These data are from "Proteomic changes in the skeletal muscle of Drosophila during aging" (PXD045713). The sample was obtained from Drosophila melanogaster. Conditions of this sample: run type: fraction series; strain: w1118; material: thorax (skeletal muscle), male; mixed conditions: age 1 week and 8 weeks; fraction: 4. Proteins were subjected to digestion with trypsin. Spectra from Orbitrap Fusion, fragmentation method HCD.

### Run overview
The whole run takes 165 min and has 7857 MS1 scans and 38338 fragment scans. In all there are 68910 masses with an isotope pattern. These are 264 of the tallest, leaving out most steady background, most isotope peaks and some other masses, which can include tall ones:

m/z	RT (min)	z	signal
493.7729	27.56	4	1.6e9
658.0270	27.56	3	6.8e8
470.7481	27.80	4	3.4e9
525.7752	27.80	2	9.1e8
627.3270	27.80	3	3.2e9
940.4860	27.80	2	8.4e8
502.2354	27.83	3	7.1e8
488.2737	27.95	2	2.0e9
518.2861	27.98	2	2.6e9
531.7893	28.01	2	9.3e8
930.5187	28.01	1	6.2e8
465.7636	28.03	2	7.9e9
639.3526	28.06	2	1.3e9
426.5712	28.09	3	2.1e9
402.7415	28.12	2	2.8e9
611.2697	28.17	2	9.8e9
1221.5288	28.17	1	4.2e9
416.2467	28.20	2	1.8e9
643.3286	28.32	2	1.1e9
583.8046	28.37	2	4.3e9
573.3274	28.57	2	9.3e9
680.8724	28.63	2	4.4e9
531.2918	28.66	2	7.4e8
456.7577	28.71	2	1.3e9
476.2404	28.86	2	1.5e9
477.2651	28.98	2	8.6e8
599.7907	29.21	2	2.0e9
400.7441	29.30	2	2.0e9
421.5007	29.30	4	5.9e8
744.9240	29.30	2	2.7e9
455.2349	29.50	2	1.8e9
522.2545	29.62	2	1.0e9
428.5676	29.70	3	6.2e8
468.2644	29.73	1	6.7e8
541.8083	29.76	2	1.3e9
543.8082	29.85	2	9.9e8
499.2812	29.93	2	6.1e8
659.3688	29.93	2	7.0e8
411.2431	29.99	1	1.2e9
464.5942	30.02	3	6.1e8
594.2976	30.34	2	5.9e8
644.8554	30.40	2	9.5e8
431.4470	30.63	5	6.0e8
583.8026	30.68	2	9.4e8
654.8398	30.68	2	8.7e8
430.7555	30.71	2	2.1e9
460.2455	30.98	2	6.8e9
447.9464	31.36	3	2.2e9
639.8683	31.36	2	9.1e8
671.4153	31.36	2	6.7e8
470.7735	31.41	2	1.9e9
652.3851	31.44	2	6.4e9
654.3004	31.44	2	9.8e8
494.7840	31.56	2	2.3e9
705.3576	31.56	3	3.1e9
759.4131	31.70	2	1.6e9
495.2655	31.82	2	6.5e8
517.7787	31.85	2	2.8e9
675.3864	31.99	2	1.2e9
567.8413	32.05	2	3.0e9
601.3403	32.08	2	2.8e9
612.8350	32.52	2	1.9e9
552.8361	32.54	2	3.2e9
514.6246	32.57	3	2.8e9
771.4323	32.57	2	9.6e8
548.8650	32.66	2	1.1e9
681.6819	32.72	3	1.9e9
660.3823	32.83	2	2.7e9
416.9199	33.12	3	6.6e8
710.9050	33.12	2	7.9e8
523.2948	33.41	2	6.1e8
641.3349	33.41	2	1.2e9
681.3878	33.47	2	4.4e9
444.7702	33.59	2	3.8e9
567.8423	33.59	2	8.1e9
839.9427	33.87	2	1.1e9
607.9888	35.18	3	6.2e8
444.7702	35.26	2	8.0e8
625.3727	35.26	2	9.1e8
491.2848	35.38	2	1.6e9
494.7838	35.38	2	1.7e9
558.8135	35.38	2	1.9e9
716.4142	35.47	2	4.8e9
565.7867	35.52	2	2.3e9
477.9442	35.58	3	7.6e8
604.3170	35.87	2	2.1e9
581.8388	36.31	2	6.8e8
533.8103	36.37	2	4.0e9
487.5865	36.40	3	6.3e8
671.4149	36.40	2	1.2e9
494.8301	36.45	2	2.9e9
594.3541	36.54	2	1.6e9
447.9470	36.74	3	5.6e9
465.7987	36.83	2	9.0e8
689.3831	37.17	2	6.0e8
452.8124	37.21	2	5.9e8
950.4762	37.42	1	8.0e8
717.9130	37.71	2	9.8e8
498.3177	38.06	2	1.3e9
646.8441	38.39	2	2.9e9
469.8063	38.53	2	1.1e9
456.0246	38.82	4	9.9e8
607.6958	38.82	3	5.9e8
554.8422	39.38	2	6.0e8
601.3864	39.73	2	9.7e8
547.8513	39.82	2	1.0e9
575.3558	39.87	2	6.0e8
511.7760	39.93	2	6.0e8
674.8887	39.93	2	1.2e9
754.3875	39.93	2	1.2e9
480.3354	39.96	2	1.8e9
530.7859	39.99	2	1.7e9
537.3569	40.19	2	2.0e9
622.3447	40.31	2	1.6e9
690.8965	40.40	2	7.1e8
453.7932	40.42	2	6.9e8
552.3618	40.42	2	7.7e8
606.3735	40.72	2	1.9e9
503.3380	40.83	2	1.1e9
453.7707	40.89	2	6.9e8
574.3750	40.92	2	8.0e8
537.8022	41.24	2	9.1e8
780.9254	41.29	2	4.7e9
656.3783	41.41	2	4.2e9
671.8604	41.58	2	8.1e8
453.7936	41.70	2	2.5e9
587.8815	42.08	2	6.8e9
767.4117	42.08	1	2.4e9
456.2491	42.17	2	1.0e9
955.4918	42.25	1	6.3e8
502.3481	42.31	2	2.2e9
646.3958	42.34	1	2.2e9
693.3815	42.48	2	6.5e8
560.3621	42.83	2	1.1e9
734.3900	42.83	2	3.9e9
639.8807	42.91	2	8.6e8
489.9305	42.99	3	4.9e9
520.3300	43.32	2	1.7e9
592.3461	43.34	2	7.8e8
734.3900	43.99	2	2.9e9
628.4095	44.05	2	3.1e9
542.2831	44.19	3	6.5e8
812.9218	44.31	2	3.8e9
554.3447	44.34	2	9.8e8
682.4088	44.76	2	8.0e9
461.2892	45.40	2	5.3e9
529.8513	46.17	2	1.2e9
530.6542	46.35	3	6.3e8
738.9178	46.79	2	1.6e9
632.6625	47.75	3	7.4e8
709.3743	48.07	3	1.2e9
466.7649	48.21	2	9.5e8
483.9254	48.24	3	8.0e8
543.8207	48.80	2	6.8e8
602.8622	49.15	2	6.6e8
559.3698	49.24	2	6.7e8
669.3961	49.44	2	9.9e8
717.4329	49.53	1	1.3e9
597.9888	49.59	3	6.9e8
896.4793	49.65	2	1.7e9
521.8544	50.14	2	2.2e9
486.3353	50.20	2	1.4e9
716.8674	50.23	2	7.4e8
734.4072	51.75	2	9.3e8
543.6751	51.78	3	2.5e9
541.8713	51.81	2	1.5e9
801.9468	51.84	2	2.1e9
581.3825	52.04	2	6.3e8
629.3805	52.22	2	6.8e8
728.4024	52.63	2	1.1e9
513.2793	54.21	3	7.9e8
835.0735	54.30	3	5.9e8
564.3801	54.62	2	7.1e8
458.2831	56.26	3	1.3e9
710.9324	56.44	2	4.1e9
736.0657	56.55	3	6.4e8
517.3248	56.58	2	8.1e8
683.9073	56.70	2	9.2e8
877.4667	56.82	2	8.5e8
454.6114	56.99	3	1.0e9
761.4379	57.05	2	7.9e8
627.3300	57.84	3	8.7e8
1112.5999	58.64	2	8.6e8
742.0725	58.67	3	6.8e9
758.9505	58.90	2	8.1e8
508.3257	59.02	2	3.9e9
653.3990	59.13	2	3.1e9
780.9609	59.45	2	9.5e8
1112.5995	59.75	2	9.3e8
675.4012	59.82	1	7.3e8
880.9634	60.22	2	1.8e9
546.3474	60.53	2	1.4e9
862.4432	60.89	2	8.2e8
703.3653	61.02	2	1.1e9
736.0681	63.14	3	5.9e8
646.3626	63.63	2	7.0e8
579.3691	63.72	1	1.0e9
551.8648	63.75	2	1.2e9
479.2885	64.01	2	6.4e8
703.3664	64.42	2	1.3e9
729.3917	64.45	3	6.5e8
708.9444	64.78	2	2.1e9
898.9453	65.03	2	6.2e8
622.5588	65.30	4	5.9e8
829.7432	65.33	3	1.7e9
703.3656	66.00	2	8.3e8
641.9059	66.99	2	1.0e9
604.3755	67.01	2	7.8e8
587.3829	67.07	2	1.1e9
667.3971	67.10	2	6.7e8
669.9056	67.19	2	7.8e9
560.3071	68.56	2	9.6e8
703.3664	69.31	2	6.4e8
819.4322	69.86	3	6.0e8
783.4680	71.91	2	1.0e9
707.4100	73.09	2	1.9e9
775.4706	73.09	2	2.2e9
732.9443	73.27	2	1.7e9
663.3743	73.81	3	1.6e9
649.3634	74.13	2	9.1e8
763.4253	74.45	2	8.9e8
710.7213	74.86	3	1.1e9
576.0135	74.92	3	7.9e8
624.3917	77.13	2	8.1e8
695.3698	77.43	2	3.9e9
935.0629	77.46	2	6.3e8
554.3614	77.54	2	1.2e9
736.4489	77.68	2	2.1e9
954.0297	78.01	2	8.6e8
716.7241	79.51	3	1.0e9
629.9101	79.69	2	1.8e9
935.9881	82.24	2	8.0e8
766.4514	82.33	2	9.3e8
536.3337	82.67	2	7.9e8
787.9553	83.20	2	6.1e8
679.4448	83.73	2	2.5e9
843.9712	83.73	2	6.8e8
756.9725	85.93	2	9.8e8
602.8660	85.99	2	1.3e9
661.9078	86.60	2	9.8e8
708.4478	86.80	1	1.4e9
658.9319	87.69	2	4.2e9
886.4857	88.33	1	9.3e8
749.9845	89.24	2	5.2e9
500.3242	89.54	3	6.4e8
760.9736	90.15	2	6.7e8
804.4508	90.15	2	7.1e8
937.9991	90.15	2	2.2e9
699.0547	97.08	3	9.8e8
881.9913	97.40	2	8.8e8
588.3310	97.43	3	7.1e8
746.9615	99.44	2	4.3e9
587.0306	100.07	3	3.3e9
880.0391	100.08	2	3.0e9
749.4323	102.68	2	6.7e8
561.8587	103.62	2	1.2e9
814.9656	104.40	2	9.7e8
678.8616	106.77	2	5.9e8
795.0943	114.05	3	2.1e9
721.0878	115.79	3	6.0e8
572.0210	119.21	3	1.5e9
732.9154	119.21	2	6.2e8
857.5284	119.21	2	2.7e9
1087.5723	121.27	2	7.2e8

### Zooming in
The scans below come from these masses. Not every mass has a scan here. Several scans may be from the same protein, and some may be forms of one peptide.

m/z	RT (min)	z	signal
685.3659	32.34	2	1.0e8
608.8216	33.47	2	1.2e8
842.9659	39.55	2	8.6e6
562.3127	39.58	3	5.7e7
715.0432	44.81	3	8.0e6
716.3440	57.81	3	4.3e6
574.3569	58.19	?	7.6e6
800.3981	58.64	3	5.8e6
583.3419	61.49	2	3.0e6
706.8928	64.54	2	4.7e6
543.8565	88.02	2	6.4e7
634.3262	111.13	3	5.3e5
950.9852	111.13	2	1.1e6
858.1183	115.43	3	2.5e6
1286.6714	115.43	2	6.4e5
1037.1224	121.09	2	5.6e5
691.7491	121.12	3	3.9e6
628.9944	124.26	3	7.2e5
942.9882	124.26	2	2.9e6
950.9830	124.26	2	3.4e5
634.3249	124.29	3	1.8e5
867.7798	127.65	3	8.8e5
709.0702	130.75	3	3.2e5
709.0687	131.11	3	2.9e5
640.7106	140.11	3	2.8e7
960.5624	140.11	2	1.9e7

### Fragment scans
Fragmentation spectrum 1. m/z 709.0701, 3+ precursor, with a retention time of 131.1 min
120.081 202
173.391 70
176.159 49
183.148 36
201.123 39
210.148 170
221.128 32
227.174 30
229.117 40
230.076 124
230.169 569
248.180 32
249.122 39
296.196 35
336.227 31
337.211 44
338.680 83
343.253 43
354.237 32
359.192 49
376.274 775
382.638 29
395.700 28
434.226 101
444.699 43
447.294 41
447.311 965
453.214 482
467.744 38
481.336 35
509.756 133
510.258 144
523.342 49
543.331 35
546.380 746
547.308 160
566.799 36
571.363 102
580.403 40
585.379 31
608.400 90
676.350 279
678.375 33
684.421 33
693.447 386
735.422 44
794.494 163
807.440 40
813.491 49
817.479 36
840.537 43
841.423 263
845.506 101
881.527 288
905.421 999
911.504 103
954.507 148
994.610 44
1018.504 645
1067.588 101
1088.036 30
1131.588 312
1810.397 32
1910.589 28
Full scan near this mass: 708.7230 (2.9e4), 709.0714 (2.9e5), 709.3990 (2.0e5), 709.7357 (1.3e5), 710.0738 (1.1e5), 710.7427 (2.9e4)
Peptide call: [TMT6plex]-GM[Oxidation]LENDLLLSTFVAK[TMT6plex]
Conf.: 0.99
From: Succinate dehydrogenase assembly factor 2-B, mitochondrial (CG12895, A1Z897)
Labelled peaks: 905.42 [b6], 447.31 [y2], 376.27 [y1], 546.38 [y3], 1018.50 [b7], 230.17 [tag ion], 693.45 [y4], 1131.59 [b8], 881.53 [y6], 676.35 [b4], 841.42 [b6-CH4SO], 120.08 [imm. F], 794.49 [y5], 547.31 [b3], 954.51 [b7-CH4SO], 230.08 [int(ND)], 434.23 [b2], 1067.59 [b8-CH4SO], 994.61 [y7], 229.12 [int(DL)], 249.12 [int(TF)], 201.12 [int(LS)], 221.13 [int(TF-CO)], 227.17 [int(LL)]

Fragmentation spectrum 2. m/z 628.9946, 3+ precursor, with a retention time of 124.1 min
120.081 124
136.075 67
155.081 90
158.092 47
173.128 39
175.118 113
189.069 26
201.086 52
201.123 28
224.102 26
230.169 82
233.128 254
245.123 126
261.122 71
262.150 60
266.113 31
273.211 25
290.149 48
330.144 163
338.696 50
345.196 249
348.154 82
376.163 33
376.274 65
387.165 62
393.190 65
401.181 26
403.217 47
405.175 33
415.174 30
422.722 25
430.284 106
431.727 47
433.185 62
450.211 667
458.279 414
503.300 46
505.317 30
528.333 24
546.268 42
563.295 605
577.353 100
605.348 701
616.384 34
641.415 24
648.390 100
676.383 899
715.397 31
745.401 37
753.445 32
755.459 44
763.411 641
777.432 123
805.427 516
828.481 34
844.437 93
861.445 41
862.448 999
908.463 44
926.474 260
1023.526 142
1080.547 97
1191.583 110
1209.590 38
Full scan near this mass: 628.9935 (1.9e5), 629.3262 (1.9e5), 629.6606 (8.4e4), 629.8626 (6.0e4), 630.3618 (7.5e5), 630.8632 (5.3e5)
Peptide call: [TMT6plex]-DIFAEGPYSLLGMSR
Conf.: 0.99
From: ANON-66Db protein (anon-66Db, P91617)
Labelled peaks: 862.45 [b6], 676.38 [b4], 605.35 [b3], 450.21 [y4], 763.41 [y7], 563.30 [y5], 805.43 [b5], 458.28 [b2], 926.47 [y8], 233.13 [int(PY-CO)], 345.20 [b1], 330.14 [int(FAE-H2O)], 1023.53 [y9], 245.12 [y2-NH3], 120.08 [imm. F], 777.43 [a5], 175.12 [y1], 1191.58 [b9-H2O], 430.28 [a2], 648.39 [a4], 577.35 [a3], 1080.55 [y10], 844.44 [b6-H2O], 155.08 [int(GP)], 348.15 [int(FAE)], 230.17 [tag ion], 261.12 [int(PY)], 136.08 [imm. Y], 393.19 [y3], 433.19 [y4-NH3], 262.15 [y2], 201.09 [int(AE)], 338.70 [y6++], 158.09 [y1-NH3], 908.46 [y8-H2O], 546.27 [y5-NH3], 173.13 [int(SL-CO)], 1209.59 [b9], 745.40 [y7-H2O], 376.16 [y3-NH3], 405.18 [int(FAEG)], 201.12 [int(SL)], 189.07 [int(GM)]

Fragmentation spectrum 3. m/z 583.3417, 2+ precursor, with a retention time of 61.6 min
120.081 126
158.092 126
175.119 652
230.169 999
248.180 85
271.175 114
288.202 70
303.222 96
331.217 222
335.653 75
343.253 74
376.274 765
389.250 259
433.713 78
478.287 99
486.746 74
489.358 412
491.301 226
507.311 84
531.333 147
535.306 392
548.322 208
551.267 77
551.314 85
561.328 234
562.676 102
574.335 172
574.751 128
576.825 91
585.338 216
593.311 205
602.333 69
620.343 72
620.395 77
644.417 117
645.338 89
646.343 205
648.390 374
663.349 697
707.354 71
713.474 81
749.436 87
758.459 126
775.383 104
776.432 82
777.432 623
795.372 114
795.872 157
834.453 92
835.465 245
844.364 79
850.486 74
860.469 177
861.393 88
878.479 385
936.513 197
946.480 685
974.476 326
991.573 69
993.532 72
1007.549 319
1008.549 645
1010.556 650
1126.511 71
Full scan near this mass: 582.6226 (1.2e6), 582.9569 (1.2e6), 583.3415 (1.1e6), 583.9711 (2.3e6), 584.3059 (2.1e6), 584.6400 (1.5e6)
Peptide call: [TMT6plex]-TGFIETLR
Conf.: 0.99
From: GEO07854p1 (TpnC25D, Q9VMT2)
Labelled peaks: 230.17 [tag ion], 175.12 [y1], 777.43 [b5], 535.31 [b3], 878.48 [b6], 648.39 [b4], 389.25 [y3], 835.47 [y7], 331.22 [b1], 860.47 [b6-H2O], 574.34 [precursor-H2O++], 120.08 [imm. F], 158.09 [y1-NH3], 271.18 [y2-NH3], 303.22 [a1], 749.44 [a5], 507.31 [a3], 620.40 [a4], 850.49 [a6], 288.20 [y2]

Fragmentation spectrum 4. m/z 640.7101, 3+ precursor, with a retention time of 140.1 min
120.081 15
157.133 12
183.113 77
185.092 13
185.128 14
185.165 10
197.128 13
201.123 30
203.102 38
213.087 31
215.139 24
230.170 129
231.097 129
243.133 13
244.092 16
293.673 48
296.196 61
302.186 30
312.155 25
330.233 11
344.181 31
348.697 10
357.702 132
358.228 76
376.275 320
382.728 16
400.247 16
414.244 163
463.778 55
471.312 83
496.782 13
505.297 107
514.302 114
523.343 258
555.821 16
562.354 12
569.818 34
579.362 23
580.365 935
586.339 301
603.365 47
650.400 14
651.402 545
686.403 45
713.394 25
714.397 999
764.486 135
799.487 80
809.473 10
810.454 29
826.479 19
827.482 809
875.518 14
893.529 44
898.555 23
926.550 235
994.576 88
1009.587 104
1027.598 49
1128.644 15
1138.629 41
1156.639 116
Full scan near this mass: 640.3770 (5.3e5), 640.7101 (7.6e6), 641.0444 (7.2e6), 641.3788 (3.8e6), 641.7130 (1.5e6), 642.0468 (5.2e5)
Peptide call: [TMT6plex]-QLDQLVTELAGFK[TMT6plex]
Conf.: 0.99
From: Adenylosuccinate lyase (Adsl, Q95SP9)
Labelled peaks: 714.40 [b4], 580.37 [y3], 827.48 [b5], 651.40 [y4], 376.28 [y1], 586.34 [b3], 523.34 [y2], 926.55 [b6], 764.49 [y5], 231.10 [int(TE)], 230.17 [tag ion], 1156.64 [b8], 1009.59 [b7-H2O], 994.58 [y7], 471.31 [b2], 799.49 [a5], 183.11 [int(VT-H2O)], 358.23 [b1], 1027.60 [b7], 686.40 [a4], 893.53 [y6], 1138.63 [b8-H2O], 203.10 [int(TE-CO)], 213.09 [int(TE-H2O)], 344.18 [int(TEL)], 201.12 [int(VT)], 810.45 [b5-NH3], 215.14 [int(EL-CO)], 898.56 [a6], 244.09 [int(DQ)], 1128.64 [a8], 120.08 [imm. F], 185.13 [int(LA)], 875.52 [y6-H2O], 243.13 [int(EL)], 157.13 [int(LA-CO)], 562.35 [y3-H2O], 330.23 [a1], 809.47 [b5-H2O]

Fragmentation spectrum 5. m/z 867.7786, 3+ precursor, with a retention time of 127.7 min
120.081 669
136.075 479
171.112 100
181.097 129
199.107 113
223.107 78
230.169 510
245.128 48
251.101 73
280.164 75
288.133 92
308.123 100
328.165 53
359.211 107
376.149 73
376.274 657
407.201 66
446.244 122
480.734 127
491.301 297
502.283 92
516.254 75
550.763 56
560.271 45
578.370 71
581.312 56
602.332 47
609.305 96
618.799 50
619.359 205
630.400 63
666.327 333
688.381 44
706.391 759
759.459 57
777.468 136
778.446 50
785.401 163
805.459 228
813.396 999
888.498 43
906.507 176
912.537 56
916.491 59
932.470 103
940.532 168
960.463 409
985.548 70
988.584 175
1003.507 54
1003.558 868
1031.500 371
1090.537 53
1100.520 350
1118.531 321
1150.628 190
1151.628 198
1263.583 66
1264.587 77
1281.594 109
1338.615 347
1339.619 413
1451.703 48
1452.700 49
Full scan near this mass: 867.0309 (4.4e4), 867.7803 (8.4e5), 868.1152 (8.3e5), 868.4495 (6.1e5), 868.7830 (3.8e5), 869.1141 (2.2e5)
Peptide call: [TMT6plex]-ESYGFFASYGIFPTVSQDK[TMT6plex]
Conf.: 0.99
From: Uncharacterized protein, isoform A (Dmel\CG9497, Q9VMF1)
Labelled peaks: 813.40 [b5], 1003.56 [y7], 706.39 [y4], 120.08 [imm. F], 376.27 [y1], 230.17 [tag ion], 136.08 [imm. Y], 1339.62 [b10 isotope], 960.46 [b6], 1031.50 [b7], 1100.52 [b8-H2O], 1338.62 [b10], 666.33 [b4], 1118.53 [b8], 491.30 [y2], 805.46 [y5], 619.36 [y3], 1151.63 [y8 isotope], 1150.63 [y8], 906.51 [y6], 785.40 [a5], 181.10 [int(PT-H2O)], 446.24 [b2], 199.11 [int(PT)], 1281.59 [b9], 359.21 [b1], 932.47 [a6], 171.11 [int(GI)], 308.12 [int(SYG)], 609.31 [b3], 502.28 [y7++], 223.11 [int(SY-CO)], 1264.59 [b9-H2O isotope], 251.10 [int(SY)], 985.55 [y7-H2O], 1263.58 [b9-H2O], 581.31 [a3], 1003.51 [a7], 1090.54 [a8], 1452.70 [b11 isotope], 1451.70 [b11], 245.13 [int(FP)], 602.33 [y3-NH3], 688.38 [y4-H2O], 888.50 [y6-H2O]

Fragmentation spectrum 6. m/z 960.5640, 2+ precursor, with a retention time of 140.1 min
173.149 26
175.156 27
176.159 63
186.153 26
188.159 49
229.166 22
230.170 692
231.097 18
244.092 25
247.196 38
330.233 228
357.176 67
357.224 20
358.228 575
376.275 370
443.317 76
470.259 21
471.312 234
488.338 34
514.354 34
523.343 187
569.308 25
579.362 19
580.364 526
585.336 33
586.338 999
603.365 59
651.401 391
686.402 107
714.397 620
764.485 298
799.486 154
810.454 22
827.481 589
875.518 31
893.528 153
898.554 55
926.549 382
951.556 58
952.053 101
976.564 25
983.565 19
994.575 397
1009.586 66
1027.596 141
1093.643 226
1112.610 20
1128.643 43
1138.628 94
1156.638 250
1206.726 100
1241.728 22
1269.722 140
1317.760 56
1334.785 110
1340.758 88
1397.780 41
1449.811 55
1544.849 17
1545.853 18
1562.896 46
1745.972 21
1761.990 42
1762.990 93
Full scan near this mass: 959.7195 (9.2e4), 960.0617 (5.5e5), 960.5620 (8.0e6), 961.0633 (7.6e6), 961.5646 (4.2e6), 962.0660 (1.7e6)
The same neutral mass as scan 4, in a different charge state and at about the same time. Shared peaks include that scan's b8, y1, y2, y3, y4, y5, y6 and y7.
Peptide call: [TMT6plex]-QLDQLVTELAGFK[TMT6plex]
Conf.: 0.99
From: Adenylosuccinate lyase (Adsl, Q95SP9)
Labelled peaks: 586.34 [b3], 230.17 [tag ion], 714.40 [b4], 827.48 [b5], 358.23 [b1], 580.36 [y3], 994.58 [y7], 651.40 [y4], 926.55 [b6], 376.28 [y1], 764.49 [y5], 1156.64 [b8], 471.31 [b2], 330.23 [a1], 1093.64 [y8], 523.34 [y2], 799.49 [a5], 893.53 [y6], 1027.60 [b7], 1269.72 [b9], 1334.79 [y10], 686.40 [a4], 952.05 [precursor-NH3++], 1206.73 [y9], 1138.63 [b8-H2O], 1340.76 [b10], 443.32 [a2], 357.18 [int(LDQ)], 1009.59 [b7-H2O], 951.56 [precursor-H2O++], 1317.76 [y10-NH3], 1449.81 [y11], 898.55 [a6], 1562.90 [y12], 1128.64 [a8], 1397.78 [b11], 875.52 [y6-H2O], 244.09 [int(DQ)], 569.31 [b3-NH3], 976.56 [y7-H2O], 1241.73 [a9], 810.45 [b5-NH3], 470.26 [int(LDQL)], 1545.85 [b12 isotope], 231.10 [int(TE)], 1544.85 [b12]

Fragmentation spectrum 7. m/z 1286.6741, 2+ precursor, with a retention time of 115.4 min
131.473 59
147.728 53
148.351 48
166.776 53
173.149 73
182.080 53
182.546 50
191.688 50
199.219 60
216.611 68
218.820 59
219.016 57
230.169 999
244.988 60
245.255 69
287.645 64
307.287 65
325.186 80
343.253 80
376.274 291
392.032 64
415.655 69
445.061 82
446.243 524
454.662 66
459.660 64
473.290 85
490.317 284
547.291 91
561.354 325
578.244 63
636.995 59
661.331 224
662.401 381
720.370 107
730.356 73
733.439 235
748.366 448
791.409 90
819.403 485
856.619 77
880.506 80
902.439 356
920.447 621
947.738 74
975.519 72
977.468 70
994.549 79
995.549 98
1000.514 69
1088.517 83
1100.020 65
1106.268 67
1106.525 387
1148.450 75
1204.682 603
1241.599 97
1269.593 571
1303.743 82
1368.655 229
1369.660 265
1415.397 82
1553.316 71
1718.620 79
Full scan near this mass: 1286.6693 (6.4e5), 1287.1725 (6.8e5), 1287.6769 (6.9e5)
Peptide call: [TMT6plex]-TDTNSATWYVPLNFATANK[TMT6plex]
Conf.: 0.99
From: Aminopeptidase (CG5839, Q8SWX4)
Labelled peaks: 230.17 [tag ion], 920.45 [b7], 1204.68 [y9], 1269.59 [b9], 446.24 [b2], 819.40 [b6], 748.37 [b5], 1106.53 [b8], 662.40 [y4], 902.44 [b7-H2O], 561.35 [y3], 376.27 [y1], 490.32 [y2], 1369.66 [b10 isotope], 733.44 [y5], 1368.66 [b10], 661.33 [b4], 720.37 [a5], 995.55 [y7 isotope], 1241.60 [a9], 547.29 [b3], 791.41 [a6], 473.29 [y2-NH3], 1088.52 [b8-H2O], 1303.74 [y10], 325.19 [int(PLN)], 880.51 [y6], 994.55 [y7], 730.36 [b5-H2O]

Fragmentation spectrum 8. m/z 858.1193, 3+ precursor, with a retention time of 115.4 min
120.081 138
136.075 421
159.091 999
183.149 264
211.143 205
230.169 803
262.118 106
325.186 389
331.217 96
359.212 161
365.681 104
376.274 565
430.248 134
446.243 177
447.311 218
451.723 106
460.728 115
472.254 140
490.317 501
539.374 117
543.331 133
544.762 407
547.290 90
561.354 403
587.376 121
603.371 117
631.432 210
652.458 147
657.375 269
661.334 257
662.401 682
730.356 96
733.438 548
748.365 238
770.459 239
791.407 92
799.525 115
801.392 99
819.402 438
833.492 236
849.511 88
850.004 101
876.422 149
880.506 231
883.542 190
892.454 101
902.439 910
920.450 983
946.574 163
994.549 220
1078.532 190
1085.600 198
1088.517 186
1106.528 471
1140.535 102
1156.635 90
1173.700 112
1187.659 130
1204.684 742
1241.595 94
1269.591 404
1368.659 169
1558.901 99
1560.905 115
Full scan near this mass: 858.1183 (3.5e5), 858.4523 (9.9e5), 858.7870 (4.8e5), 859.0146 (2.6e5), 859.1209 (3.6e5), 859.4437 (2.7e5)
Same neutral mass as scan 7, in a different charge state and at about the same time. The peaks in common include that scan's y1, y2, y3, y4, y5, y6, y7 and y9.
Peptide call: [TMT6plex]-TDTNSATWYVPLNFATANK[TMT6plex]
Conf.: 0.99
From: Aminopeptidase (CG5839, Q8SWX4)
Labelled peaks: 159.09 [imm. W], 920.45 [b7], 902.44 [b7-H2O], 230.17 [tag ion], 1204.68 [y9], 662.40 [y4], 376.27 [y1], 733.44 [y5], 490.32 [y2], 1106.53 [b8], 819.40 [b6], 136.08 [imm. Y], 1269.59 [b9], 561.35 [y3], 325.19 [int(PLN)], 183.15 [int(PL-CO)], 661.33 [b4], 748.37 [b5], 880.51 [y6], 994.55 [y7], 211.14 [int(PL)], 1078.53 [a8], 1088.52 [b8-H2O], 446.24 [b2], 1368.66 [b10], 472.25 [int(PLNF)], 120.08 [imm. F], 1187.66 [y9-NH3], 262.12 [int(NF)], 892.45 [a7], 801.39 [b6-H2O], 730.36 [b5-H2O], 331.22 [b1], 1241.60 [a9], 791.41 [a6], 547.29 [b3]
Likely co-fragmented peptide: [TMT6plex]-EALNLISDAIAK[TMT6plex] (2+, m/z 858.52): 430.25 [b2], 447.31 [y2], 543.33 [b3], 631.43 [y4], 657.38 [b4], 770.46 [b5], 833.49 [y6], 883.54 [b6], 946.57 [y7], 1085.60 [b8], 1156.64 [b9], 1173.70 [y9]

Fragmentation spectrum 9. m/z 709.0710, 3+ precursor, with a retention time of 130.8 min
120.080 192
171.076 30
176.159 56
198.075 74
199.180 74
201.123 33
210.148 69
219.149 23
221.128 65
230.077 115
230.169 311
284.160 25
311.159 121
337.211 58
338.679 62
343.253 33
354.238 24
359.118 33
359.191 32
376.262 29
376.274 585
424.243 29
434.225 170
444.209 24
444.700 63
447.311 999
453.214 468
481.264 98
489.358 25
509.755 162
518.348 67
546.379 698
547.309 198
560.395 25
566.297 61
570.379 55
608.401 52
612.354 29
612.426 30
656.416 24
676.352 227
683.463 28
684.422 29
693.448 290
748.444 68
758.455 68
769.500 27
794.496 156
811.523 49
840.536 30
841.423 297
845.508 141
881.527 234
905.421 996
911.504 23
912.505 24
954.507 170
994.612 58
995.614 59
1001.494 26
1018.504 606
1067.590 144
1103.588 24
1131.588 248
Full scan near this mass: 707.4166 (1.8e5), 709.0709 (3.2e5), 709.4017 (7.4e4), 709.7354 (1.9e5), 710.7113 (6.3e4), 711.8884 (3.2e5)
The same precursor as scan 1 and at about the same time. Shared peaks include that scan's b8, y1, y2, y3, y4, y5, y6 and y7.
Peptide call: [TMT6plex]-GM[Oxidation]LENDLLLSTFVAK[TMT6plex]
Conf.: 0.99
From: Succinate dehydrogenase assembly factor 2-B, mitochondrial (CG12895, A1Z897)
Labelled peaks: 447.31 [y2], 905.42 [b6], 546.38 [y3], 1018.50 [b7], 376.27 [y1], 230.17 [tag ion], 841.42 [b6-CH4SO], 693.45 [y4], 1131.59 [b8], 881.53 [y6], 676.35 [b4], 547.31 [b3], 120.08 [imm. F], 434.23 [b2], 954.51 [b7-CH4SO], 794.50 [y5], 1067.59 [b8-CH4SO], 230.08 [int(ND)], 995.61 [y7 isotope], 994.61 [y7], 359.12 [int(END)], 201.12 [int(LS)], 612.35 [b4-CH4SO], 1103.59 [a8]

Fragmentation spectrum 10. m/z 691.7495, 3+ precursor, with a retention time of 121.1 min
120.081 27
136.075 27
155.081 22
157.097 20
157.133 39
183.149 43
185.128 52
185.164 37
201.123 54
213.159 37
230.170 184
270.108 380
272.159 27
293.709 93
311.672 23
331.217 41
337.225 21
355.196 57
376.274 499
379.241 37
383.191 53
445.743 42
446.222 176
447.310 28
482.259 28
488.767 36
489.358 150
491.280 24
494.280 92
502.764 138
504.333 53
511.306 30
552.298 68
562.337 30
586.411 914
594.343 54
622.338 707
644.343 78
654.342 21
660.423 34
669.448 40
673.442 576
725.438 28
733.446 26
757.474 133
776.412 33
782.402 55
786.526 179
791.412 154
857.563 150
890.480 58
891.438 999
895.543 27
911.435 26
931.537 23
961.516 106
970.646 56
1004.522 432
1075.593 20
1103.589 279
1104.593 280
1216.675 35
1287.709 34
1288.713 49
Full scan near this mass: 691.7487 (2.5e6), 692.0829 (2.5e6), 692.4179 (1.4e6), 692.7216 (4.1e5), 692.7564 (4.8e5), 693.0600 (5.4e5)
Peptide call: [TMT6plex]-TYQPGDIVIAISPIK[TMT6plex]
Conf.: 0.99
From: Mitochondrial inner membrane protease subunit (CG9240-RA, B3DML2)
Labelled peaks: 891.44 [b6], 586.41 [y3], 622.34 [b3], 673.44 [y4], 376.27 [y1], 1004.52 [b7], 270.11 [int(PGD)], 1104.59 [b8 isotope], 1103.59 [b8], 230.17 [tag ion], 786.53 [y5], 857.56 [y6], 489.36 [y2], 293.71 [y3++], 494.28 [b2], 970.65 [y7], 594.34 [a3], 201.12 [int(IS)], 383.19 [int(PGDI)], 185.13 [int(IA)], 1288.71 [b10 isotope], 331.22 [b1], 157.13 [int(IA-CO)], 213.16 [int(IV)], 185.16 [int(IV-CO)], 1216.68 [b9], 1287.71 [b10], 776.41 [b5], 482.26 [int(PGDIV)], 272.16 [int(AIS)], 136.08 [imm. Y], 155.08 [int(PG)], 337.23 [y4++], 1075.59 [a8]
Likely co-fragmented peptide: [TMT6plex]-DIADFVALASSPGVQK[TMT6plex] (3+, m/z 692.73): 504.33 [y2], 644.34 [b4], 660.42 [y4], 757.47 [y5], 791.41 [b5], 890.48 [b6], 931.54 [y7], 961.52 [b7]

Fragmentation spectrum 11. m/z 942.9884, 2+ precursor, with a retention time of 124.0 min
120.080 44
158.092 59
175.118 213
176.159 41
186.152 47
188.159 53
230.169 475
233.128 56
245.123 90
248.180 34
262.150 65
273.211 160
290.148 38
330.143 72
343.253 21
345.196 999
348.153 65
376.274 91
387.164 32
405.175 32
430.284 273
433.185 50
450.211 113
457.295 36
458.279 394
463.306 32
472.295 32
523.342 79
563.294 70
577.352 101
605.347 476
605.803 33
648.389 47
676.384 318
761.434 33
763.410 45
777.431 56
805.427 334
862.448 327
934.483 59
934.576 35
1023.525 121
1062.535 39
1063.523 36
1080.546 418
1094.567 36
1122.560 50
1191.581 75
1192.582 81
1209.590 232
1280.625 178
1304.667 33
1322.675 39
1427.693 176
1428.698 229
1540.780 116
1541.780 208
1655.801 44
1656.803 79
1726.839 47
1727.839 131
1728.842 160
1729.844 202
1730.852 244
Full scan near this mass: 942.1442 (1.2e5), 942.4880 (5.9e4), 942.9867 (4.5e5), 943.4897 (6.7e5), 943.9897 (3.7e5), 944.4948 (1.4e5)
The same neutral mass as scan 2, in a different charge state and at about the same time. Recurring here: that scan's b9, y1, y2, y4, y5, y7, y9 and y10.
Peptide call: [TMT6plex]-DIFAEGPYSLLGMSR
Conf.: 0.99
From: ANON-66Db protein (anon-66Db, P91617)
Labelled peaks: 345.20 [b1], 605.35 [b3], 230.17 [tag ion], 1080.55 [y10], 458.28 [b2], 805.43 [b5], 862.45 [b6], 676.38 [b4], 430.28 [a2], 1209.59 [b9], 1428.70 [y13 isotope], 175.12 [y1], 1541.78 [y14 isotope], 1280.63 [y12], 1427.69 [y13], 1023.53 [y9], 1540.78 [y14], 450.21 [y4], 577.35 [a3], 245.12 [y2-NH3], 1192.58 [b9-H2O isotope], 1191.58 [b9-H2O], 330.14 [int(FAE-H2O)], 563.29 [y5], 348.15 [int(FAE)], 262.15 [y2], 158.09 [y1-NH3], 777.43 [a5], 433.19 [y4-NH3], 1122.56 [b8], 648.39 [a4], 763.41 [y7], 120.08 [imm. F], 1062.54 [y10-H2O], 1322.68 [b10], 1094.57 [a8], 1063.52 [y10-NH3], 1304.67 [b10-H2O], 405.18 [int(FAEG)]

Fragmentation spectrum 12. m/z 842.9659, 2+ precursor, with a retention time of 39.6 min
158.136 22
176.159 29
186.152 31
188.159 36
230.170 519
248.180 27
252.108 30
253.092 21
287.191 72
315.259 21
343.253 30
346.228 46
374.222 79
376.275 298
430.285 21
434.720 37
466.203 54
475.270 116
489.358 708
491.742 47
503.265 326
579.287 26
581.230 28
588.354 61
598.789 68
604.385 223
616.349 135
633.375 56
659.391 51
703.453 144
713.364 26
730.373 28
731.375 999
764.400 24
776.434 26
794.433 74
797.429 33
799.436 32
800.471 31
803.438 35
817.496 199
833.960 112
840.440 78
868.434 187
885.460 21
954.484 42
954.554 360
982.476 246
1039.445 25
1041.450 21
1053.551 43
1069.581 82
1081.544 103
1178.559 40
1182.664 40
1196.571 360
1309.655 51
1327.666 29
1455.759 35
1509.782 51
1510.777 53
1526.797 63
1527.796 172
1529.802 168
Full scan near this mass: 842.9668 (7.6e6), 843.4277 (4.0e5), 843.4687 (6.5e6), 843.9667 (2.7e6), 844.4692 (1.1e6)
Peptide call: [TMT6plex]-GSELDHNVDLK[TMT6plex]
Conf.: 0.99
From: Fumarylacetoacetase (Faa, Q9VZI8)
Labelled peaks: 731.38 [b5], 489.36 [y2], 230.17 [tag ion], 954.55 [y6], 1196.57 [b9], 503.27 [b3], 376.28 [y1], 982.48 [b7], 604.39 [y3], 817.50 [y5], 868.43 [b6], 703.45 [y4], 616.35 [b4], 475.27 [a3], 833.96 [precursor-H2O++], 1081.54 [b8], 1069.58 [y7], 374.22 [b2], 840.44 [a6], 287.19 [b1], 598.79 [b9++], 588.35 [a4], 466.20 [int(DHNV)], 1309.66 [b10], 491.74 [b7++], 346.23 [a2], 1053.55 [a8], 954.48 [a7], 1178.56 [b9-H2O], 1182.66 [y8], 434.72 [b6++], 800.47 [y5-NH3], 252.11 [int(HN)], 713.36 [b5-H2O], 253.09 [int(DH)]

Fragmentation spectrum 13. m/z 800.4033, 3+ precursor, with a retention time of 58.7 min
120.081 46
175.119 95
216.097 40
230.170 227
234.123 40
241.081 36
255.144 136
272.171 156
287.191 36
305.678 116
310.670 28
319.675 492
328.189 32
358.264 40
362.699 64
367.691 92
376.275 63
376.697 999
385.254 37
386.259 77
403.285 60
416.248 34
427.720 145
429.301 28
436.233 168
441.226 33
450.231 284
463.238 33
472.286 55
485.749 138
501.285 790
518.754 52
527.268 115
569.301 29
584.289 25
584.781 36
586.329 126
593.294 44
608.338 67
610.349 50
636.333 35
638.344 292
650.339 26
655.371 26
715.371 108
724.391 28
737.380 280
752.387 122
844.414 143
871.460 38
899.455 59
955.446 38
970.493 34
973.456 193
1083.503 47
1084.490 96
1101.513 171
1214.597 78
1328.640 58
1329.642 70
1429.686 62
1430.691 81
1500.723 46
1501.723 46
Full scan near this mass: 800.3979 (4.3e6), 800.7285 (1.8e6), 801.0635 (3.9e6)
Peptide call: [TMT6plex]-GVDHNFATNLQEEENSLPR
Conf.: 0.90
From: Sarcolemmal membrane-associated protein (CG17494-RB, B5RJH6)
Labelled peaks: 376.70 [b5++], 501.29 [b3], 319.68 [b4++], 638.34 [b4], 450.23 [b6++], 230.17 [tag ion], 973.46 [y8], 1101.51 [y9], 272.17 [y2], 844.41 [y7], 485.75 [b7++], 255.14 [y2-NH3], 586.33 [y5], 752.39 [b5], 527.27 [b8-H2O++], 715.37 [y6], 1084.49 [y9-NH3], 175.12 [y1], 367.69 [b5-H2O++], 1430.69 [y12 isotope], 1214.60 [y10], 386.26 [b2], 1329.64 [y11 isotope], 1429.69 [y12], 899.46 [b6], 1328.64 [y11], 472.29 [y4], 610.35 [a4], 1083.50 [y9-H2O], 1501.72 [y13 isotope], 120.08 [imm. F], 1500.72 [y13], 593.29 [b9++], 358.26 [a2], 216.10 [int(TN)], 955.45 [y8-H2O], 871.46 [a6], 385.25 [y3], 287.19 [b1], 584.78 [b9-NH3++], 970.49 [b7], 441.23 [b6-H2O++], 569.30 [y5-NH3], 310.67 [b4-H2O++], 724.39 [a5], 584.29 [b9-H2O++]

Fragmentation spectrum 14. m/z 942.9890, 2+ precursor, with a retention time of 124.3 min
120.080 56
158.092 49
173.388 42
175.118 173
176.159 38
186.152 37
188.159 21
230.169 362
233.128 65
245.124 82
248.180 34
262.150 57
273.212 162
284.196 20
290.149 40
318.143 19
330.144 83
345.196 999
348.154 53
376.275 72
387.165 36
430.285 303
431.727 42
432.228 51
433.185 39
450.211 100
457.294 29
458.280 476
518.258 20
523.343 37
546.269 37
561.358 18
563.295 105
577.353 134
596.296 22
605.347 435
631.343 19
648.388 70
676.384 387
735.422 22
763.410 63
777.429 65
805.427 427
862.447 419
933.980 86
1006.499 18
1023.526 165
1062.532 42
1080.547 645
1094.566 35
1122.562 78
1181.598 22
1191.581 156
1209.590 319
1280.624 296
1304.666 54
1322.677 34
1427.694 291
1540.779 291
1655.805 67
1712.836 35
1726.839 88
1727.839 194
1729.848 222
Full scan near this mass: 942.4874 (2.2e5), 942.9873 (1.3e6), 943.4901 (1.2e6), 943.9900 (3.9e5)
Same precursor as scan 11 and at about the same time. Recurring here: that scan's y4, y5, y7, y9, y10, y12, y13 and y14.
Peptide call: [TMT6plex]-DIFAEGPYSLLGMSR
Conf.: 0.99
From: ANON-66Db protein (anon-66Db, P91617)
Labelled peaks: 345.20 [b1], 1080.55 [y10], 458.28 [b2], 605.35 [b3], 805.43 [b5], 862.45 [b6], 676.38 [b4], 230.17 [tag ion], 1209.59 [b9], 430.29 [a2], 1280.62 [y12], 1540.78 [y14], 1427.69 [y13], 175.12 [y1], 1023.53 [y9], 1191.58 [b9-H2O], 577.35 [a3], 563.30 [y5], 450.21 [y4], 933.98 [precursor-H2O++], 330.14 [int(FAE-H2O)], 245.12 [y2-NH3], 1122.56 [b8], 648.39 [a4], 777.43 [a5], 763.41 [y7], 262.15 [y2], 120.08 [imm. F], 1304.67 [b10-H2O], 348.15 [int(FAE)], 158.09 [y1-NH3], 1062.53 [y10-H2O], 433.19 [y4-NH3], 546.27 [y5-NH3], 1094.57 [a8], 1322.68 [b10], 596.30 [y11-H2O++], 1181.60 [a9], 284.20 [int(LLG)], 318.14 [int(GPY)], 631.34 [int(PYSLLG)], 1006.50 [y9-NH3]

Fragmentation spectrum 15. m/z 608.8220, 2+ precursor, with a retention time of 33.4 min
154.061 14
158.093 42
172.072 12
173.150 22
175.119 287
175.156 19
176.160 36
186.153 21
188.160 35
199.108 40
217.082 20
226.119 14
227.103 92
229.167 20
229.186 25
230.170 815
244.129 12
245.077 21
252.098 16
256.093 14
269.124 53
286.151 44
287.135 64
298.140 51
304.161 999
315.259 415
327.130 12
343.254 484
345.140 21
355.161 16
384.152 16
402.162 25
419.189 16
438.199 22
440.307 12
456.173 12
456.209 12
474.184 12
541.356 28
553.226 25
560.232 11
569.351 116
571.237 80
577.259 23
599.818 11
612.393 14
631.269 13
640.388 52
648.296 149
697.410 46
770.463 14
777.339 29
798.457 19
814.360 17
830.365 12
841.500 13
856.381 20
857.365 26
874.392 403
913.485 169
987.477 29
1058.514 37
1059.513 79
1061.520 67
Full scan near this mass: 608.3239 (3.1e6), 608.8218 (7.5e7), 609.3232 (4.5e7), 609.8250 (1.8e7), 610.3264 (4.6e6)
Peptide call: [TMT6plex]-LPEAGTDER
Conf.: 0.99
From: LD30155p (lost, Q9VN21)
Labelled peaks: 304.16 [y2], 230.17 [tag ion], 343.25 [b1], 315.26 [a1], 874.39 [y8], 175.12 [y1], 913.49 [b7], 648.30 [y6], 569.35 [b3], 227.10 [int(PE)], 571.24 [int(PEAGTD)], 287.14 [y2-NH3], 640.39 [b4], 298.14 [int(PEA)], 697.41 [b5], 286.15 [y2-H2O], 158.09 [y1-NH3], 199.11 [int(PE-CO)], 777.34 [y7], 541.36 [a3], 857.37 [y8-NH3], 402.16 [y3-NH3], 577.26 [y5], 345.14 [int(AGTD)], 245.08 [int(DE)], 217.08 [int(TD)], 856.38 [y8-H2O], 798.46 [b6], 419.19 [y3], 355.16 [int(PEAG)], 612.39 [a4], 770.46 [a6], 631.27 [y6-NH3], 456.21 [int(PEAGT)], 440.31 [b2], 560.23 [y5-NH3], 599.82 [precursor-H2O++]

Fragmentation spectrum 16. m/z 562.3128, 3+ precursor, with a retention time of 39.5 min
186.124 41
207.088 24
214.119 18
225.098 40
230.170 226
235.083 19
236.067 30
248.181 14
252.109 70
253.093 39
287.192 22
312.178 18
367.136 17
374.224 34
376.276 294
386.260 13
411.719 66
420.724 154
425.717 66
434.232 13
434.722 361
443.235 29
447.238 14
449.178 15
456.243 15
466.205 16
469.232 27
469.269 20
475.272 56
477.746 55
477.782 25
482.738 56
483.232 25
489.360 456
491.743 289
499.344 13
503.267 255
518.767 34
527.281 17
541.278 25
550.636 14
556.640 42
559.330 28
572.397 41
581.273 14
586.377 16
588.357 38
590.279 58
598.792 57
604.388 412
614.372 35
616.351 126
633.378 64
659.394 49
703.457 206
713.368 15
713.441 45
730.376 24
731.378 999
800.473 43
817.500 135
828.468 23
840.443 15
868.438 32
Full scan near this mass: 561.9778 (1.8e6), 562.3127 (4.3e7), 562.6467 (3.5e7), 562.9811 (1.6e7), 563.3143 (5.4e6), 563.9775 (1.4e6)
The same neutral mass as scan 12, at another charge and at about the same time. Shared peaks include scan 12's b6++, b7++, b9++, y1, y2, y3, y4 and y5.
Peptide call: [TMT6plex]-GSELDHNVDLK[TMT6plex]
Conf.: 0.99
From: Fumarylacetoacetase (Faa, Q9VZI8)
Labelled peaks: 731.38 [b5], 489.36 [y2], 604.39 [y3], 434.72 [b6++], 376.28 [y1], 491.74 [b7++], 503.27 [b3], 230.17 [tag ion], 703.46 [y4], 817.50 [y5], 616.35 [b4], 252.11 [int(HN)], 425.72 [b6-H2O++], 590.28 [b9-NH3++], 598.79 [b9++], 482.74 [b7-H2O++], 475.27 [a3], 800.47 [y5-NH3], 556.64 [precursor-NH3+++], 186.12 [int(NV-CO)], 225.10 [int(DH-CO)], 253.09 [int(DH)], 588.36 [a4], 374.22 [b2], 868.44 [b6], 541.28 [b8++], 483.23 [b7-NH3++], 477.78 [y6++], 287.19 [b1], 469.27 [y6-NH3++], 214.12 [int(NV)], 367.14 [int(DHN)], 586.38 [y3-H2O], 466.21 [int(DHNV)], 713.37 [b5-H2O], 840.44 [a6]

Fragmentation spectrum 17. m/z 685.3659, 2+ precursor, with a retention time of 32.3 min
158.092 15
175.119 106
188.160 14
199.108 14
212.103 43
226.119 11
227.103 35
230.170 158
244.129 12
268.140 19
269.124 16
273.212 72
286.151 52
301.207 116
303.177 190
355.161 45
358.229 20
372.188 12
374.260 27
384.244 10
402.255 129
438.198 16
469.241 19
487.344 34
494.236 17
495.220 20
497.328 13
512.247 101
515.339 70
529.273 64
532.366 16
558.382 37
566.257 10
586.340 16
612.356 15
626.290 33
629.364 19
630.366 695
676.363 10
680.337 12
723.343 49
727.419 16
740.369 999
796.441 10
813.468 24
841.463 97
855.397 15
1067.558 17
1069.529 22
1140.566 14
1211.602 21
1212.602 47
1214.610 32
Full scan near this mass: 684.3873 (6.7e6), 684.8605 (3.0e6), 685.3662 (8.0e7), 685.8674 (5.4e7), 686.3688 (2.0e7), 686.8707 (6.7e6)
Peptide call: [TMT6plex]-ATIDPNPEQR
Conf.: 0.99
From: GH01576p (msk, Q86NK4)
Labelled peaks: 740.37 [y6], 630.37 [b4], 303.18 [y2], 230.17 [tag ion], 402.26 [b2], 301.21 [b1], 175.12 [y1], 512.25 [y4-NH3], 841.46 [b6], 273.21 [a1], 515.34 [b3], 529.27 [y4], 286.15 [y2-NH3], 723.34 [y6-NH3], 355.16 [int(PEQ)], 212.10 [int(PN)], 227.10 [int(PE)], 487.34 [a3], 626.29 [y5-NH3], 374.26 [a2], 813.47 [a6], 1069.53 [y9], 1067.56 [b8], 438.20 [int(PNPE)], 727.42 [b5], 158.09 [y1-NH3], 612.36 [b4-H2O], 855.40 [y7], 199.11 [int(PE-CO)], 497.33 [b3-H2O], 676.36 [precursor-H2O++], 566.26 [int(PNPEQ)], 384.24 [b2-H2O]

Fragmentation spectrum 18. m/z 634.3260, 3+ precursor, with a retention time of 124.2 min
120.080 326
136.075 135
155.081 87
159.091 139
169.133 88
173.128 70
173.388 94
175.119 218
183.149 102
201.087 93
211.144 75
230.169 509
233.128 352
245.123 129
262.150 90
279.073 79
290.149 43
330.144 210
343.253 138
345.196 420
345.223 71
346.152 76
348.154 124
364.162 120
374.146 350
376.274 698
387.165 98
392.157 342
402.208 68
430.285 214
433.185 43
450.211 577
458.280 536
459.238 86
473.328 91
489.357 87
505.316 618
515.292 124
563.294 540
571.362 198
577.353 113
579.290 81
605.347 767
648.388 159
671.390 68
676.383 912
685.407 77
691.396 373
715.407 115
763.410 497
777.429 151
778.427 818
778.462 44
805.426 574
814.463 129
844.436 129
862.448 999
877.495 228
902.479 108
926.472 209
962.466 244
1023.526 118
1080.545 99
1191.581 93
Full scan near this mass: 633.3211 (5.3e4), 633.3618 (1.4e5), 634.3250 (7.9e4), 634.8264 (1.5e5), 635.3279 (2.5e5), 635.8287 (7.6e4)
Relative to scan 14, the neutral mass is about 15.99 Da heavier. Shared peaks include scan 14's b4, b5, b6, y1, y2, y4, y5 and y7.
Peptide call: [TMT6plex]-DIFAEGP[Oxidation]YSLLGMSR
Conf.: 0.98
From: ANON-66Db protein (anon-66Db, P91617)
Labelled peaks: 862.45 [b6], 676.38 [b4], 605.35 [b3], 450.21 [y4], 805.43 [b5], 563.29 [y5], 458.28 [b2], 230.17 [tag ion], 763.41 [y7], 345.20 [b1], 120.08 [imm. F], 175.12 [y1], 430.29 [a2], 330.14 [int(FAE-H2O)], 926.47 [y8], 648.39 [a4], 777.43 [a5], 136.08 [imm. Y], 844.44 [b6-H2O], 245.12 [y2-NH3], 348.15 [int(FAE)], 577.35 [a3], 201.09 [int(AE)], 262.15 [y2], 433.19 [y4-NH3]

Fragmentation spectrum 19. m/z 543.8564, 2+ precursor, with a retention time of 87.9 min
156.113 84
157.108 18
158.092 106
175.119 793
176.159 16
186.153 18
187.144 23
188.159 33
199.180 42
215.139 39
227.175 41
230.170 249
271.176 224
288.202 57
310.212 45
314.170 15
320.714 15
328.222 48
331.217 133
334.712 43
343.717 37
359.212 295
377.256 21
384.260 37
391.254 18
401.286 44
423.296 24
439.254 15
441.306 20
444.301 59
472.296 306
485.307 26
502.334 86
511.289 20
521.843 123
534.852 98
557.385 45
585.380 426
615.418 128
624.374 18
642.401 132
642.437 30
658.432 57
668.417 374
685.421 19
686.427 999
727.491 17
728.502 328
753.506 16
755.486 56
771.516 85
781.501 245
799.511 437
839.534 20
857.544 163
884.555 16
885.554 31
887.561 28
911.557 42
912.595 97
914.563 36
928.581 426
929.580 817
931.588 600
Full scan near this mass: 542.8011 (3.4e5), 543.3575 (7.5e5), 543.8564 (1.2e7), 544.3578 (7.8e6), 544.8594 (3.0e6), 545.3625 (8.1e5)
Peptide call: [TMT6plex]-ELLTIIR
Conf.: 0.85
Could also be: [TMT6plex]-ELLTILR - 0.15
The sequence fits with Ile and with Leu.
From: GH01576p (msk, Q86NK4)
Labelled peaks (best match): 686.43 [b4], 175.12 [y1], 799.51 [b5], 585.38 [b3], 668.42 [b4-H2O], 728.50 [y6], 472.30 [b2], 359.21 [b1], 230.17 [tag ion], 781.50 [b5-H2O], 271.18 [y2-NH3], 331.22 [a1], 615.42 [y5], 158.09 [y1-NH3], 534.85 [precursor-H2O++], 912.60 [b6], 502.33 [y4], 771.52 [a5], 444.30 [a2], 658.43 [a4], 288.20 [y2], 328.22 [int(LLT)], 557.39 [a3], 310.21 [int(LLT-H2O)], 401.29 [y3], 199.18 [int(LL-CO)], 227.18 [int(LL)], 215.14 [int(LT)], 384.26 [y3-NH3], 485.31 [y4-NH3], 187.14 [int(LT-CO)], 441.31 [int(LLTI)], 157.11 [y1-H2O]

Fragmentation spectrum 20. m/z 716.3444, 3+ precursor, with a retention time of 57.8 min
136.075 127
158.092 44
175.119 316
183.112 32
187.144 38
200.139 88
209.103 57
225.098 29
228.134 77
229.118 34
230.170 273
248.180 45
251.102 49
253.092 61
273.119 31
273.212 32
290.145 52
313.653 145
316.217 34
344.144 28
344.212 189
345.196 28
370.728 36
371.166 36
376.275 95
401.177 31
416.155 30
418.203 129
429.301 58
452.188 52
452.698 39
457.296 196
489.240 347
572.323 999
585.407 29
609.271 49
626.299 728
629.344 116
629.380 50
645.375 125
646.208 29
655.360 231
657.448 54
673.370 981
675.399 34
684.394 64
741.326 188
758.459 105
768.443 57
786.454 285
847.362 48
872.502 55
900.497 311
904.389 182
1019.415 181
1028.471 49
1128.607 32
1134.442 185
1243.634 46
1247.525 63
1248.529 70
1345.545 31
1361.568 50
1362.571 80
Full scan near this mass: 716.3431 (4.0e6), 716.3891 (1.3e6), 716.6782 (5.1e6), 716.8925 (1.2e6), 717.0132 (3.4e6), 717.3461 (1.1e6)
Peptide call: [TMT6plex]-NLDTINLDDYDHAQDR
Conf.: 0.99
From: Sarcolemmal membrane-associated protein (CG17494-RB, B5RJH6)
Labelled peaks: 572.32 [b3], 673.37 [b4], 626.30 [y5], 489.24 [y4], 175.12 [y1], 900.50 [b6], 786.45 [b5], 230.17 [tag ion], 655.36 [b4-H2O], 457.30 [b2], 344.21 [b1], 741.33 [y6], 1134.44 [y9], 904.39 [y7], 1019.42 [y8], 313.65 [y5++], 418.20 [y3], 136.08 [imm. Y], 645.38 [a4], 758.46 [a5], 200.14 [int(IN-CO)], 1362.57 [y11 isotope], 228.13 [int(IN)], 1248.53 [y10 isotope], 1247.53 [y10], 253.09 [int(DH)], 429.30 [a2], 768.44 [b5-H2O], 209.10 [int(HA)], 872.50 [a6], 452.19 [int(DHAQ)], 290.15 [y2], 1361.57 [y11], 609.27 [y5-NH3], 1243.63 [b9], 158.09 [y1-NH3], 452.70 [y7++], 371.17 [y6++], 229.12 [int(LD)], 316.22 [a1], 1128.61 [b8], 401.18 [y3-NH3], 273.12 [y2-NH3], 416.16 [int(YDH)], 225.10 [int(DH-CO)], 344.14 [int(LDD)]

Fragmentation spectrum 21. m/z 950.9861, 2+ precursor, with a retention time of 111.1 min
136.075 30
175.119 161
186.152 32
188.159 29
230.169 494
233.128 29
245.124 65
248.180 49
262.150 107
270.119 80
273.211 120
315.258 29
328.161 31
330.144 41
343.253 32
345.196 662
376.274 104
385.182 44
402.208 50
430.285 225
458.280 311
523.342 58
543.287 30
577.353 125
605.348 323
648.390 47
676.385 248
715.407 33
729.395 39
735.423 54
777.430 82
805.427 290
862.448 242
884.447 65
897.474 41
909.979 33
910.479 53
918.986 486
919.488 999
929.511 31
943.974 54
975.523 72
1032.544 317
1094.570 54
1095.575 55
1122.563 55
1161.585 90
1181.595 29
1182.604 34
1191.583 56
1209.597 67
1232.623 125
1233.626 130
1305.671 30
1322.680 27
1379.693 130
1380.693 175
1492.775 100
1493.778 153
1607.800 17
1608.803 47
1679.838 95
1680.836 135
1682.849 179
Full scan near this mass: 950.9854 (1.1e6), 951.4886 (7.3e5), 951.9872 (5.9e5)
The same neutral mass as scan 18, in a different charge state, but 13 min earlier. A modification may sit on another residue here, which would move the fragments between the two sites. Shared peaks include that scan's b1, b2, b3, b4, b5, b6, y1 and y2.
Peptide call: [TMT6plex]-DIFAEGPYSLLGM[Oxidation]SR
Conf.: 0.99
From: ANON-66Db protein (anon-66Db, P91617)
Labelled peaks: 919.49 [precursor-CH4SO++ isotope], 345.20 [b1], 230.17 [tag ion], 918.99 [precursor-CH4SO++], 605.35 [b3], 1032.54 [y10-CH4SO], 458.28 [b2], 805.43 [b5], 676.39 [b4], 862.45 [b6], 430.29 [a2], 1380.69 [y13-CH4SO isotope], 175.12 [y1], 1493.78 [b12 isotope], 1233.63 [y12-CH4SO isotope], 1379.69 [y13-CH4SO], 577.35 [a3], 1232.62 [y12-CH4SO], 262.15 [y2], 1492.78 [b12], 1161.59 [y11-CH4SO], 777.43 [a5], 975.52 [y9-CH4SO], 1209.60 [b9], 245.12 [y2-NH3], 1191.58 [b9-H2O], 1095.58 [a8 isotope], 1122.56 [b8], 1094.57 [a8], 402.21 [y4-CH4SO], 648.39 [a4], 1182.60 [a9 isotope], 715.41 [y7-CH4SO], 136.08 [imm. Y], 1181.60 [a9], 1322.68 [b10]

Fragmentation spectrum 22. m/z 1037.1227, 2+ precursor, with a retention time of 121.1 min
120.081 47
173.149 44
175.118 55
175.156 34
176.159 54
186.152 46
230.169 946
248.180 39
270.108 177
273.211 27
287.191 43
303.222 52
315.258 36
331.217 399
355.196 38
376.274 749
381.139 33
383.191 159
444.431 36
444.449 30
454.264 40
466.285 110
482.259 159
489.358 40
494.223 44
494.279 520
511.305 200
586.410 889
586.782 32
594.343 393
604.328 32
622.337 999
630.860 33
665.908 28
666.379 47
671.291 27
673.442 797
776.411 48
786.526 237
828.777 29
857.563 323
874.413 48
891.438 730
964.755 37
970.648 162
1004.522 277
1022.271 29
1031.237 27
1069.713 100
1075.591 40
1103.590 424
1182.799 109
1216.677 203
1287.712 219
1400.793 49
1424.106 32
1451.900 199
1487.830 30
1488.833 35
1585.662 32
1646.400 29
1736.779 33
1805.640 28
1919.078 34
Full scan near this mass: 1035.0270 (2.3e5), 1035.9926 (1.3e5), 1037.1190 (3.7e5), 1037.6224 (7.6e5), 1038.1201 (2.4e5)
The same neutral mass as scan 10, in a different charge state and at about the same time. Recurring here: that scan's b10, y1, y2, y3, y4, y5, y6 and y7.
Peptide call: [TMT6plex]-TYQPGDIVIAISPIK[TMT6plex]
Conf.: 0.99
From: Mitochondrial inner membrane protease subunit (CG9240-RA, B3DML2)
Labelled peaks: 622.34 [b3], 230.17 [tag ion], 586.41 [y3], 673.44 [y4], 376.27 [y1], 891.44 [b6], 494.28 [b2], 1103.59 [b8], 331.22 [b1], 594.34 [a3], 857.56 [y6], 1004.52 [b7], 786.53 [y5], 1287.71 [b10], 1216.68 [b9], 1451.90 [y12], 270.11 [int(PGD)], 970.65 [y7], 383.19 [int(PGDI)], 482.26 [int(PGDIV)], 466.29 [a2], 1182.80 [y9], 1069.71 [y8], 303.22 [a1], 1400.79 [b11], 874.41 [b6-NH3], 776.41 [b5], 489.36 [y2], 1075.59 [a8], 1488.83 [b12 isotope], 604.33 [b3-H2O], 1487.83 [b12]

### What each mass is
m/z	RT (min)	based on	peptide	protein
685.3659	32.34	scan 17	[TMT6plex]-ATIDPNPEQR	msk
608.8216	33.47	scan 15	[TMT6plex]-LPEAGTDER	lost
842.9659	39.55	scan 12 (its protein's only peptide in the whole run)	[TMT6plex]-GSELDHNVDLK[TMT6plex]	Faa (rests on one peptide)
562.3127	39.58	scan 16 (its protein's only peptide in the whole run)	[TMT6plex]-GSELDHNVDLK[TMT6plex]	Faa (rests on one peptide)
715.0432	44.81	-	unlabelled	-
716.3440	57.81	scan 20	[TMT6plex]-NLDTINLDDYDHAQDR	Sarcolemmal membrane-associated protein (B5RJH6)
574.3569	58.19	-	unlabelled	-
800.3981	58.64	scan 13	[TMT6plex]-GVDHNFATNLQEEENSLPR	Sarcolemmal membrane-associated protein (B5RJH6)
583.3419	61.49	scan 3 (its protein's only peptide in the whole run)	[TMT6plex]-TGFIETLR	TpnC25D (rests on one peptide)
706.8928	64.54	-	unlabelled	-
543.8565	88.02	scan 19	[TMT6plex]-ELLTIIR	msk
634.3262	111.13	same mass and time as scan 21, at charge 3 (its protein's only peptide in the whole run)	[TMT6plex]-DIFAEGPYSLLGM[Oxidation]SR	anon-66Db (rests on one peptide)
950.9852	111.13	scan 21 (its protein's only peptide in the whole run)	[TMT6plex]-DIFAEGPYSLLGM[Oxidation]SR	anon-66Db (rests on one peptide)
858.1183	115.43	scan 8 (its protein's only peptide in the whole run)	[TMT6plex]-TDTNSATWYVPLNFATANK[TMT6plex]	Aminopeptidase (Q8SWX4) (rests on one peptide)
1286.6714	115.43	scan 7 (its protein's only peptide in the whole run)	[TMT6plex]-TDTNSATWYVPLNFATANK[TMT6plex]	Aminopeptidase (Q8SWX4) (rests on one peptide)
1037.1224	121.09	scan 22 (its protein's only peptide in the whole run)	[TMT6plex]-TYQPGDIVIAISPIK[TMT6plex]	Mitochondrial inner membrane protease subunit (B3DML2) (rests on one peptide)
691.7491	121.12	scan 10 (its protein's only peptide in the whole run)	[TMT6plex]-TYQPGDIVIAISPIK[TMT6plex]	Mitochondrial inner membrane protease subunit (B3DML2) (rests on one peptide)
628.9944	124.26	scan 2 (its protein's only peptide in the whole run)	[TMT6plex]-DIFAEGPYSLLGMSR	anon-66Db (rests on one peptide)
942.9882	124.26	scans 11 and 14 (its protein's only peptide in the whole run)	[TMT6plex]-DIFAEGPYSLLGMSR	anon-66Db (rests on one peptide)
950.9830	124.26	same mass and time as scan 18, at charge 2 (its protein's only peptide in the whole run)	[TMT6plex]-DIFAEGP[Oxidation]YSLLGMSR	anon-66Db (rests on one peptide)
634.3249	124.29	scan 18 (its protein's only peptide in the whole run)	[TMT6plex]-DIFAEGP[Oxidation]YSLLGMSR	anon-66Db (rests on one peptide)
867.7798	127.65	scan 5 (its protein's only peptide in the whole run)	[TMT6plex]-ESYGFFASYGIFPTVSQDK[TMT6plex]	Uncharacterized protein, isoform A (Q9VMF1) (rests on one peptide)
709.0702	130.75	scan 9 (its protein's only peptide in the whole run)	[TMT6plex]-GM[Oxidation]LENDLLLSTFVAK[TMT6plex]	CG12895 (rests on one peptide)
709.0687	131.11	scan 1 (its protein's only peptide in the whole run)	[TMT6plex]-GM[Oxidation]LENDLLLSTFVAK[TMT6plex]	CG12895 (rests on one peptide)
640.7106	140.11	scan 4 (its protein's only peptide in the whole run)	[TMT6plex]-QLDQLVTELAGFK[TMT6plex]	Adsl (rests on one peptide)
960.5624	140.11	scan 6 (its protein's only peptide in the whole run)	[TMT6plex]-QLDQLVTELAGFK[TMT6plex]	Adsl (rests on one peptide)

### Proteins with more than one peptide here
- Scans 13 and 20: 2 peptides of Sarcolemmal membrane-associated protein (CG17494-RB, B5RJH6). These scans cover residues 602-617 and 814-832 of its 927 residues.
- Scans 17 and 19: 2 peptides of GH01576p (msk, Q86NK4). These scans cover residues 12-21 and 547-553 of its 1049 residues.